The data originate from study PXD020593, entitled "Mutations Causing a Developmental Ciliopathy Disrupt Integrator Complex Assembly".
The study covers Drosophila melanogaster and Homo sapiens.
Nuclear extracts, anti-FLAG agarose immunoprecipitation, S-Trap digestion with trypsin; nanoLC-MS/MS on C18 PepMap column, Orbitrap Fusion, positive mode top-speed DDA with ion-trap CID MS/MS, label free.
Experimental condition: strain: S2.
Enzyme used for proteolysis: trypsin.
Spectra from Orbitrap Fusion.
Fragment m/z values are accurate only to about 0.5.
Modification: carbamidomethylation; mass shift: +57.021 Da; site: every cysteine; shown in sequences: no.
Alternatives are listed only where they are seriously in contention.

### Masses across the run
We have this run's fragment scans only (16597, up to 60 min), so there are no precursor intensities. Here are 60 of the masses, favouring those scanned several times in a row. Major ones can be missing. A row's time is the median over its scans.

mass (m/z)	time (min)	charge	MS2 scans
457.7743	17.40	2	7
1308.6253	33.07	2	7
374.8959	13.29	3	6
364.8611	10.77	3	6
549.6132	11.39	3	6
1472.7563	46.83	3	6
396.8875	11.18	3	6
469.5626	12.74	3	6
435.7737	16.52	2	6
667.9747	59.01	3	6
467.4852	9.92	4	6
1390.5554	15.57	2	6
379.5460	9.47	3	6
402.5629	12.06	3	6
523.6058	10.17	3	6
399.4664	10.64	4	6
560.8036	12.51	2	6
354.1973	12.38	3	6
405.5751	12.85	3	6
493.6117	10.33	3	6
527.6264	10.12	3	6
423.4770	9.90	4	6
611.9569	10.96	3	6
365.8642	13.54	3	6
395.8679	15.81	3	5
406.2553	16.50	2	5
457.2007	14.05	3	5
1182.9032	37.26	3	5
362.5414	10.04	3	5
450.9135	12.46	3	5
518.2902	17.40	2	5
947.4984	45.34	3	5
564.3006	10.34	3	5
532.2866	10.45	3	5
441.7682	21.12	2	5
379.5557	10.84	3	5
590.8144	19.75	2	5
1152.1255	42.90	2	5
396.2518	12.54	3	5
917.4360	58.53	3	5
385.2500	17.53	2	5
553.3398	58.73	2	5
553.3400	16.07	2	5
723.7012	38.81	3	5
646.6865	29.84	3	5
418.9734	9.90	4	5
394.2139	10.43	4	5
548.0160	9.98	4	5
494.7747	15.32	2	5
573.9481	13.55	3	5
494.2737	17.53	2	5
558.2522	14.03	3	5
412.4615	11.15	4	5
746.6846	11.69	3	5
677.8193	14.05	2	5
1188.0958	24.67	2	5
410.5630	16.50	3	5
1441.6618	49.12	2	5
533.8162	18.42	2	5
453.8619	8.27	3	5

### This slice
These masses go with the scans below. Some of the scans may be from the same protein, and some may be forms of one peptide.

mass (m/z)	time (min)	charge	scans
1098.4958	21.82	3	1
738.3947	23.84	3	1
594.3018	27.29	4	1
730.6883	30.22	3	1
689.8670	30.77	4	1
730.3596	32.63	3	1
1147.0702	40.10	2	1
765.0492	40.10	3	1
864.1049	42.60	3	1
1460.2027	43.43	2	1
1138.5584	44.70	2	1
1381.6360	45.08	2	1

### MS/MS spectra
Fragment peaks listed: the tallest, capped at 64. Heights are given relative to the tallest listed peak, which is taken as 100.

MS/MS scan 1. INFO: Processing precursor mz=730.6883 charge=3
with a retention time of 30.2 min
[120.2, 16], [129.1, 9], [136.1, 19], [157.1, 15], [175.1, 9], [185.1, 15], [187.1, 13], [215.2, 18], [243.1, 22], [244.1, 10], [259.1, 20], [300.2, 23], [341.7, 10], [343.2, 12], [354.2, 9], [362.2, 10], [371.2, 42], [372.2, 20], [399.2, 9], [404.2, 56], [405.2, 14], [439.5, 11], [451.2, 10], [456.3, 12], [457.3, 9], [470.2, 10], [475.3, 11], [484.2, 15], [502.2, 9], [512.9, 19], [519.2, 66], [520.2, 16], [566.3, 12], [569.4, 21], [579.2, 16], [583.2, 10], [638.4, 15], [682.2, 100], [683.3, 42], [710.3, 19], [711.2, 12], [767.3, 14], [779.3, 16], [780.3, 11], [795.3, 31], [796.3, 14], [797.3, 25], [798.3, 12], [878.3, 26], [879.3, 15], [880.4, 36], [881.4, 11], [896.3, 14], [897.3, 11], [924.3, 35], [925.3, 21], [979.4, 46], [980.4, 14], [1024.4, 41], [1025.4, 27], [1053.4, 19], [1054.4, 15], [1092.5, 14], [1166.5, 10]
Best hit: DVVHQMSVQLEELYN(deam)GATR, good
From: DnaJ-like-2, isoform A (Droj2, Q9VFV9)
Peak annotations: imm. Y 136.1, y1+ 175.1, a2+ 187.1, b2+ 215.2, y2-NH3+ 259.1, y6++ 341.7, b7++ 399.2, y4+ 404.2, y4+ isotope 405.2, b4+ 451.2, y5-NH3+ 502.2, b9++ 512.9, y5+ 519.2, y5+ isotope 520.2, b10++ 569.4, b5+ 579.2, y6+ 682.2, y6+ isotope 683.3, b6+ 710.3, b7-H2O+ 779.3, y7+ 795.3, y7+ isotope 796.3, b7+ 797.3, b7+ isotope 798.3, b8-H2O+ 878.3, b8+ 896.3, b8+ isotope 897.3, y8+ 924.3, y8+ isotope 925.3, y17-H2O++ 979.4, b9+ 1024.4, b9+ isotope 1025.4, y9+ 1053.4, y9+ isotope 1054.4, y10+ 1166.5

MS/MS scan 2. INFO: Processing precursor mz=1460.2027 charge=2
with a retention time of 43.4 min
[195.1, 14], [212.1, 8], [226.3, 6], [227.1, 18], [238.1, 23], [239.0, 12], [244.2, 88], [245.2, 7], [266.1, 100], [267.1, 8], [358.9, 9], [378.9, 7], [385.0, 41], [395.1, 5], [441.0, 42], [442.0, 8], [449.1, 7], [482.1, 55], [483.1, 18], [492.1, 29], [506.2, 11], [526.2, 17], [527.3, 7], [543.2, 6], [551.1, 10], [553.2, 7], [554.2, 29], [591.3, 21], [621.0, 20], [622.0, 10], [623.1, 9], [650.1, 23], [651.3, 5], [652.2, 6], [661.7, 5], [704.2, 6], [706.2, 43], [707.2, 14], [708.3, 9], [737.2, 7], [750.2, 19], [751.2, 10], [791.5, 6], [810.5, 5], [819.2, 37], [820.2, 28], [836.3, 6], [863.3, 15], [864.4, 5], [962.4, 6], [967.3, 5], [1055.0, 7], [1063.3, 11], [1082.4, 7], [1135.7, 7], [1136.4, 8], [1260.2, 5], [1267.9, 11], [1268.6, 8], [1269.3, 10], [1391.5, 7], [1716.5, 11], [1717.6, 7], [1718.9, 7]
Best hit: (pyro)-QCLPPAPEVDIPIDAEQTVLEDFDPK, firm
From: DnaJ-like-2, isoform A (Droj2, Q9VFV9)
Peak annotations: y2+ 244.2, y3+ 358.9, b3+ 385.0, b4+ 482.1, b4+ isotope 483.1, y4+ 506.2, a5+ 551.1, y5+ 621.0, y5+ isotope 622.0, b6+ 650.1, b6+ isotope 651.3, y6+ 750.2, y6+ isotope 751.2, y14++ 810.5, y7+ 863.3, y7+ isotope 864.4, y8+ 962.4, y9+ 1063.3, y23++ 1267.9, y12+ 1391.5

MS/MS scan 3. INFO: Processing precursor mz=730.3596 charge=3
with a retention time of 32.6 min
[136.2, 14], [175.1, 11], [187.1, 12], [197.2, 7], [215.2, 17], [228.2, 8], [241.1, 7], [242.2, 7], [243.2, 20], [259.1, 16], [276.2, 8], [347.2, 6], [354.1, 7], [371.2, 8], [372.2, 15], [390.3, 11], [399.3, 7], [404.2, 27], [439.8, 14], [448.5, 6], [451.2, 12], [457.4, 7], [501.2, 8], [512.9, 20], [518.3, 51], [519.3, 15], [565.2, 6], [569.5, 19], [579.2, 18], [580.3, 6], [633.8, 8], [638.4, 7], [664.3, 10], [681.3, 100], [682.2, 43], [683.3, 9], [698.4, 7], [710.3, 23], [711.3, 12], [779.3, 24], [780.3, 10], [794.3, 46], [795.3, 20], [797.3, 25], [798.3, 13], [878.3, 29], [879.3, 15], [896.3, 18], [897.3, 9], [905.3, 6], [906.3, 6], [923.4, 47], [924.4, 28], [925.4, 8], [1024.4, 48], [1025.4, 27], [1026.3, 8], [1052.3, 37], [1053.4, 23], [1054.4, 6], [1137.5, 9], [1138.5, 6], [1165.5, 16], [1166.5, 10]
Against scan 1, the neutral mass is about 0.99 Da lighter. Recurring here: that scan's b7+, b7++, b8+, b9+, b9++, b10++, y1+ and y4+.
Best hit: DVVHQMSVQLEELYNGATR, firm
From: DnaJ-like-2, isoform A (Droj2, Q9VFV9)
Peak annotations: imm. Y 136.2, y1+ 175.1, a2+ 187.1, b2-H2O+ 197.2, b2+ 215.2, y2+ 276.2, y3+ 347.2, b7++ 399.3, y4+ 404.2, b4+ 451.2, y5-NH3+ 501.2, b9++ 512.9, y5+ 518.3, y5+ isotope 519.3, b10++ 569.5, b5+ 579.2, b5+ isotope 580.3, b11++ 633.8, y11-H2O++ 638.4, y6-NH3+ 664.3, y6+ 681.3, y6+ isotope 682.2, b12++ 698.4, b6+ 710.3, b6+ isotope 711.3, b7-H2O+ 779.3, y7+ 794.3, y7+ isotope 795.3, b7+ 797.3, b7+ isotope 798.3, b8-H2O+ 878.3, b8-H2O+ isotope 879.3, b8+ 896.3, b8+ isotope 897.3, y8-H2O+ 905.3, y8+ 923.4, y8+ isotope 924.4, b9+ 1024.4, b9+ isotope 1025.4, y9+ 1052.3, y9+ isotope 1053.4, b10+ 1137.5, b10+ isotope 1138.5, y10+ 1165.5, y10+ isotope 1166.5

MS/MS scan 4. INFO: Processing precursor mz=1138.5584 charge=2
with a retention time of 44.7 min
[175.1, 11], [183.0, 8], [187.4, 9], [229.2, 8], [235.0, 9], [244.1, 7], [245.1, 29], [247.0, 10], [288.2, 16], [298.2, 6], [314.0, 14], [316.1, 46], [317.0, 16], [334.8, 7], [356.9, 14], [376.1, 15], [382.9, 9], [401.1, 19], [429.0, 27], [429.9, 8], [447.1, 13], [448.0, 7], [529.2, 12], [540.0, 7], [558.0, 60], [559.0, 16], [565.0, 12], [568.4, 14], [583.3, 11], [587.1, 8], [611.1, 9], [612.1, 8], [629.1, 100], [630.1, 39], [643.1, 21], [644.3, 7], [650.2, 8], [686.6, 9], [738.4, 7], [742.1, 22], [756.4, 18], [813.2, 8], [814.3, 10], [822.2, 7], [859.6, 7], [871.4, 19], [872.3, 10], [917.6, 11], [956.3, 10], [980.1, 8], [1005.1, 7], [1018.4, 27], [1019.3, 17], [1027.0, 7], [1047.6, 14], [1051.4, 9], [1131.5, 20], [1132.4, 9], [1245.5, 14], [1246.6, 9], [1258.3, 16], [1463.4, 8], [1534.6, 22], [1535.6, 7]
Best hit: (pyro)-QAMDEAIASMNLFDLGGQLLR, firm
From: Poly(U)-binding-splicing factor hfp (hfp, Q8T6B9)
Peak annotations: b2+ 183.0, y2+ 288.2, b3+ 314.0, y3+ 401.1, b4+ 429.0, b4+ isotope 429.9, y4+ 529.2, b5-H2O+ 540.0, b5+ 558.0, b5+ isotope 559.0, b6-H2O+ 611.1, b6+ 629.1, b6+ isotope 630.1, y6+ 643.1, y6+ isotope 644.3, y7-H2O+ 738.4, b7+ 742.1, y7+ 756.4, b8+ 813.2, y8+ 871.4, y8+ isotope 872.3, y9+ 1018.4, y9+ isotope 1019.3, y19++ 1047.6, y10+ 1131.5, y10+ isotope 1132.4, y11+ 1245.5, y11+ isotope 1246.6, b12+ 1258.3, y14+ 1534.6, y14+ isotope 1535.6

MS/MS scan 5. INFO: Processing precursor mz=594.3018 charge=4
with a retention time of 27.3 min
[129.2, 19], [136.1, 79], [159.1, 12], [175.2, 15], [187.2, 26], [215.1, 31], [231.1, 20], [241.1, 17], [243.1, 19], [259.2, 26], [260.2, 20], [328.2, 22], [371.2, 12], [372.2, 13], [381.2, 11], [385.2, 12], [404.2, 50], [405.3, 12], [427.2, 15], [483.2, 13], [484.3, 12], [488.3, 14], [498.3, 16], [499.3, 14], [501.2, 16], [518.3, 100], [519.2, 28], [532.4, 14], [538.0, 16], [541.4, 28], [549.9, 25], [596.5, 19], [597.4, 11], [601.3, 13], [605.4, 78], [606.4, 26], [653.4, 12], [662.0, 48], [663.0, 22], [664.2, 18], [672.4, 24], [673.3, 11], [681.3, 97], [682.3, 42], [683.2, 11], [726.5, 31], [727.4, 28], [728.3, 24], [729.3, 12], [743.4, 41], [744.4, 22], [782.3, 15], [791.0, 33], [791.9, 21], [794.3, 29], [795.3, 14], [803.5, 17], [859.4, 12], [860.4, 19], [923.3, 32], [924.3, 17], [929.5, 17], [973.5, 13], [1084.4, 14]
Against scan 3, the neutral mass is about 185.12 Da heavier. The peaks in common include scan 3's y1+, y4+, y5+, y6+, y7+ and y8+. Shifted by that mass, divided by the ion's charge: that scan's b9++ to 605.4 (b11++ here), b10++ to 662.0 (b12++ here), b11++ to 726.5 (b13++ here), b12++ to 791.0 (b14++ here).
Best hit: GKDVVHQMSVQLEELYNGATR, firm
From: DnaJ-like-2, isoform A (Droj2, Q9VFV9)
Peak annotations: imm. Y 136.1, y1+ 175.2, y4+ 404.2, y4+ isotope 405.3, y5-NH3+ 501.2, y5+ 518.3, y5+ isotope 519.2, b10-H2O++ 532.4, b10++ 541.4, b11-H2O++ 596.5, b11++ 605.4, b12++ 662.0, y6-NH3+ 664.2, y6+ 681.3, y6+ isotope 682.3, b13++ 726.5, b14++ 791.0, y7+ 794.3, y7+ isotope 795.3, y8+ 923.3, y8+ isotope 924.3

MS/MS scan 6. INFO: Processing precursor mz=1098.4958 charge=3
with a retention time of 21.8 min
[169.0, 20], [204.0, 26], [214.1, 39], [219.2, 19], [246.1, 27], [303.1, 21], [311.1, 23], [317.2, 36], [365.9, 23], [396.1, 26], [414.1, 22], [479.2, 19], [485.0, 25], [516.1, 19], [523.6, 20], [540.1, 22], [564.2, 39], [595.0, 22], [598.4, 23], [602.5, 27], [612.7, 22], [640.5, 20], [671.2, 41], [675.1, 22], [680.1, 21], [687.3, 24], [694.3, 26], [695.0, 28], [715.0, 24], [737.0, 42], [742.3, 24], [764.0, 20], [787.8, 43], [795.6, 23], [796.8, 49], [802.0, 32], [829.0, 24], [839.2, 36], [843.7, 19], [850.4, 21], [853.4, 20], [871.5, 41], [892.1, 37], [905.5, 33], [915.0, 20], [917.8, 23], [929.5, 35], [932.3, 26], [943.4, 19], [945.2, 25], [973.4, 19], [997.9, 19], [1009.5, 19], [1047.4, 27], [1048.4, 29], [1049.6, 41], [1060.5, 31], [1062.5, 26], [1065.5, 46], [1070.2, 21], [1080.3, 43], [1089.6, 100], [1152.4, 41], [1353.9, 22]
Best hit: no reliable match

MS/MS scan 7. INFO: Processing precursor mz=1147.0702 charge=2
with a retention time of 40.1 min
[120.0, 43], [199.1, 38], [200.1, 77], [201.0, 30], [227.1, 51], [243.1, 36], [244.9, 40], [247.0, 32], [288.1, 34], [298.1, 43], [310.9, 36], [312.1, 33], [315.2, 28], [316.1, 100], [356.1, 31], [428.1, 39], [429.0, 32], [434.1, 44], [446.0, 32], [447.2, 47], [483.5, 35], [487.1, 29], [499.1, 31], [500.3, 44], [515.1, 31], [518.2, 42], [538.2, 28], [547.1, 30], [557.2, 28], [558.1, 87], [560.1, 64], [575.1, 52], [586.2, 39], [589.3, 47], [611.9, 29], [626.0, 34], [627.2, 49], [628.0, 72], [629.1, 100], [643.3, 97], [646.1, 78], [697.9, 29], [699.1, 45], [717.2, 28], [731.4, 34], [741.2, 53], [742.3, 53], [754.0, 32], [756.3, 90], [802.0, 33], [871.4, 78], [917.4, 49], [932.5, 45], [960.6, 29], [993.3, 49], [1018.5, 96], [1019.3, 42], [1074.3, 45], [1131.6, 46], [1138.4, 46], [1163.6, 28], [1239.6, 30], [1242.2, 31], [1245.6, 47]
Compared with scan 4, the neutral mass is about 17.02 Da heavier. Shared peaks include scan 4's y2+, y6+, y7+, y8+, y9+, y10+ and y11+. Moved by the same mass: scan 4's b2+ to 200.1, b4+ to 446.0, b5+ to 575.1, b6+ to 646.1.
Best hit: QAMDEAIASMNLFDLGGQLLR, firm
From: Poly(U)-binding-splicing factor hfp (hfp, Q8T6B9)
Peak annotations: imm. F 120.0, b2+ 200.1, y2+ 288.1, b4-H2O+ 428.1, b4+ 446.0, b5-H2O+ 557.2, b5+ 575.1, y5+ 586.2, y6+ 643.3, b6+ 646.1, b7-H2O+ 741.2, b7-NH3+ 742.3, y7+ 756.3, y8+ 871.4, b9+ 917.4, y9+ 1018.5, y9+ isotope 1019.3, y10+ 1131.6, y11+ 1245.6

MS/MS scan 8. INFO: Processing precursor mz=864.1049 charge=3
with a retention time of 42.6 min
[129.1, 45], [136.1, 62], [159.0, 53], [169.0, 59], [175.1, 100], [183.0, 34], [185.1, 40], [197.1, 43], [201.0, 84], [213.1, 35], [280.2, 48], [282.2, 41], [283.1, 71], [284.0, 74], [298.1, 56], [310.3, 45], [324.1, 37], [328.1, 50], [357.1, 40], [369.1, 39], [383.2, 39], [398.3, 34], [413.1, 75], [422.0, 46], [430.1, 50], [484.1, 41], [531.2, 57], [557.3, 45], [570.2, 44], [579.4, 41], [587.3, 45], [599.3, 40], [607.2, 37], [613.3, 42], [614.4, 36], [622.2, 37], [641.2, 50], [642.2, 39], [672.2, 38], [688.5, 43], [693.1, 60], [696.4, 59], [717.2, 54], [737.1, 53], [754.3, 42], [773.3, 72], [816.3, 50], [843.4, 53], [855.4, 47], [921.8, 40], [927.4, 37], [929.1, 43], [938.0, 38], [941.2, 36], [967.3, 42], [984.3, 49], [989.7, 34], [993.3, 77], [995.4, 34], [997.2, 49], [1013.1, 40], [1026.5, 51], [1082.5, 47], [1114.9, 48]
Best hit: no reliable match

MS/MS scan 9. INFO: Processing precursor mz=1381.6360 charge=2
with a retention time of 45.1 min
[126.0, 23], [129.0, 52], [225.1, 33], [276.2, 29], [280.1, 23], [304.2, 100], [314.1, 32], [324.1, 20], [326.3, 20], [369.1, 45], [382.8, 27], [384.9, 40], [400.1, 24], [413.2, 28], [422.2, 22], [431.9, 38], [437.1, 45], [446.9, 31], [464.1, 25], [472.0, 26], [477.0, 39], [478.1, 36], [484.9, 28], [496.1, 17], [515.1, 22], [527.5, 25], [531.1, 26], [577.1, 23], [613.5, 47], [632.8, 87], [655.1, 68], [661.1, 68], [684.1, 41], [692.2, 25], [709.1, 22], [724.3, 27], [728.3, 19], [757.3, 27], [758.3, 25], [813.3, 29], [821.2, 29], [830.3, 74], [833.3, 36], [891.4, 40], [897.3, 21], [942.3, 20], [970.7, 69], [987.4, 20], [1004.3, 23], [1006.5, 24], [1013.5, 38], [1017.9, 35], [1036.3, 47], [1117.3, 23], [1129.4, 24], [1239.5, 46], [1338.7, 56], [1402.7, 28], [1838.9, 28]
Best hit: unassigned

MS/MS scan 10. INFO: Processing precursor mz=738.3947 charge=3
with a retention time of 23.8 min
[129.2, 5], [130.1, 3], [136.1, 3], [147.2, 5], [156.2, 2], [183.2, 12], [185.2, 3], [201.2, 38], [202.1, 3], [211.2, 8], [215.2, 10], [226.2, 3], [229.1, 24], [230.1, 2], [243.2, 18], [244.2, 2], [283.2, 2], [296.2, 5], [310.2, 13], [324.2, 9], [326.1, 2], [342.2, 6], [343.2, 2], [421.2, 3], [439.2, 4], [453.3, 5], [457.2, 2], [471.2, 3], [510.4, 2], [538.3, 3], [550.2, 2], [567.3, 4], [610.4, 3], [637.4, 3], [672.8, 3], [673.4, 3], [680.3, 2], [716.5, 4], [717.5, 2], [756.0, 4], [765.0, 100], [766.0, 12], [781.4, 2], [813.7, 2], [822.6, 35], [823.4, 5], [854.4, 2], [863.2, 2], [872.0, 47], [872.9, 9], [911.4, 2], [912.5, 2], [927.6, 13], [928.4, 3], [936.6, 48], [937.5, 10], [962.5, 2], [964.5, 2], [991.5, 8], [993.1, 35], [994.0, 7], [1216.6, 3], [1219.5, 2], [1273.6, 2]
Best hit: EVIEVDPSAGPKPLTIQEYK, firm
From: ORF1 (sORF, Q8I7Q4)
Peak annotations: y1-H2O+ 129.2, imm. Y 136.1, y1+ 147.2, a2+ 201.2, b2-H2O+ 211.2, b2+ 229.1, y2+ 310.2, b3-H2O+ 324.2, b3+ 342.2, y3-H2O+ 421.2, y3+ 439.2, b4-H2O+ 453.3, b4+ 471.2, y4-NH3+ 550.2, y4+ 567.3, y11++ 637.4, y5+ 680.3, y13++ 716.5, y14-H2O++ 756.0, y14++ 765.0, y6+ 781.4, y15++ 822.6, y16++ 872.0, y17-H2O++ 927.6, y17++ 936.6, y8+ 991.5, y18++ 993.1, y10+ 1216.6

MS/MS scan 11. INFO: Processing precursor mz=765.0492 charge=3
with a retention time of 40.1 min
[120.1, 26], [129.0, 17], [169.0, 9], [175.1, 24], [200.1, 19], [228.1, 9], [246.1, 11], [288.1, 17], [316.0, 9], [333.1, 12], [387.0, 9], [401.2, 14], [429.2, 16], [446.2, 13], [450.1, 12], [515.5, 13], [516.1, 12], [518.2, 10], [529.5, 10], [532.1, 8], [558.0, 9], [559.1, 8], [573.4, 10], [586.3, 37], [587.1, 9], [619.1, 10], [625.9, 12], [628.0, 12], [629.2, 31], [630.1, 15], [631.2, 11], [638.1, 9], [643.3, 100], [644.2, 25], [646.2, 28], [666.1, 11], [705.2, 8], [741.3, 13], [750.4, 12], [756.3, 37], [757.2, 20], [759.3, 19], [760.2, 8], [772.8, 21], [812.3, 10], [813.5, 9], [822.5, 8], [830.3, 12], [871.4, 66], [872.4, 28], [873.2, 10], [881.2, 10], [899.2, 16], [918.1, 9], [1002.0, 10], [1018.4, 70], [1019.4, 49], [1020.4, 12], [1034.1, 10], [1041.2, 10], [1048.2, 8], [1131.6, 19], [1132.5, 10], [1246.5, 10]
The same neutral mass as scan 7, in a different charge state and at about the same time. Shared peaks include scan 7's b6+, y2+, y5+, y6+, y7+, y8+, y9+ and y10+.
Best hit: QAMDEAIASMNLFDLGGQLLR, firm
From: Poly(U)-binding-splicing factor hfp (hfp, Q8T6B9)
Peak annotations: imm. F 120.1, y1+ 175.1, b2+ 200.1, y2+ 288.1, y3+ 401.2, b4+ 446.2, y5+ 586.3, y5+ isotope 587.1, b12-H2O++ 629.2, b12++ 638.1, y6+ 643.3, y6+ isotope 644.2, b6+ 646.2, b7-H2O+ 741.3, y7+ 756.3, y7+ isotope 757.2, b7+ 759.3, b7+ isotope 760.2, b8-H2O+ 812.3, b8+ 830.3, y8+ 871.4, y8+ isotope 872.4, y9+ 1018.4, y9+ isotope 1019.4, y10+ 1131.6, y10+ isotope 1132.5

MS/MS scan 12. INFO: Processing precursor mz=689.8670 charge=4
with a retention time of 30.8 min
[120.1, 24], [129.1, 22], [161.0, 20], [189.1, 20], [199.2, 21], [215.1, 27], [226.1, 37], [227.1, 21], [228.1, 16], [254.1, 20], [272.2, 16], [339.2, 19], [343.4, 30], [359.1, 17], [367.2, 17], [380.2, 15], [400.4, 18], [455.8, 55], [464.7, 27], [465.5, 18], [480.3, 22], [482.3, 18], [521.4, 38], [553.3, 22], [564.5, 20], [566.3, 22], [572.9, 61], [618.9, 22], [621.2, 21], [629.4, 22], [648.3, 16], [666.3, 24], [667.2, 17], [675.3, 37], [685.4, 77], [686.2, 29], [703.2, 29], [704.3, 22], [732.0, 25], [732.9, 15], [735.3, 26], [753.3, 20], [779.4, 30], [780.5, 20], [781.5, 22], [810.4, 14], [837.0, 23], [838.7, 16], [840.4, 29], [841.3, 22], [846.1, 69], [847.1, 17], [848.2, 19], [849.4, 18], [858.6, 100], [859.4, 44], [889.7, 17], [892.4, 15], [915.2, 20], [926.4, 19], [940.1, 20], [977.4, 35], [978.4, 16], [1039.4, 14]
Best hit: ELHWHPQLPGVLLSTAHSGFNIFR, firm
From: Glutamate-rich WD repeat-containing protein 1 (l(2)09851, Q8SYL1)
Peak annotations: imm. F 120.1, a2+ 215.1, b3+ 380.2, b7++ 464.7, b8++ or y14+++ 521.4, b4+ 566.3, y16+++ 572.9, y11++ 618.9, y12++ 675.3, b5+ 703.2, y13++ 732.0, y6-H2O+ 735.3, y6+ 753.3, y14++ 781.5, y15++ 810.4, y7+ 840.4, b15-H2O++ 846.1, y16++ 858.6, y17++ 915.2, y8+ 977.4, y8+ isotope 978.4

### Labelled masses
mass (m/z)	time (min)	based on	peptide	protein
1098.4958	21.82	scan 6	unknown	-
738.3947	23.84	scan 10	EVIEVDPSAGPKPLTIQEYK	sORF
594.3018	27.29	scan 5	GKDVVHQMSVQLEELYNGATR	Droj2
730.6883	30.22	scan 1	DVVHQMSVQLEELYN(deam)GATR	Droj2
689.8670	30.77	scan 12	ELHWHPQLPGVLLSTAHSGFNIFR	Glutamate-rich WD repeat-containing protein 1 (Q8SYL1)
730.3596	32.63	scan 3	DVVHQMSVQLEELYNGATR	Droj2
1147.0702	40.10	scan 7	QAMDEAIASMNLFDLGGQLLR	hfp
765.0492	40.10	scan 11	QAMDEAIASMNLFDLGGQLLR	hfp
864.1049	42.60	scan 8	unknown	-
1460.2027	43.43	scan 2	(pyro)-QCLPPAPEVDIPIDAEQTVLEDFDPK	Droj2
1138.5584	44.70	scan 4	(pyro)-QAMDEAIASMNLFDLGGQLLR	hfp
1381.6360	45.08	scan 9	unknown	-

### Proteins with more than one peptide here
- Scans 1, 2, 3 and 5: 3 peptides of DnaJ-like-2, isoform A (Droj2, Q9VFV9). These scans cover residues 110-130 and 348-373 of its 403 residues.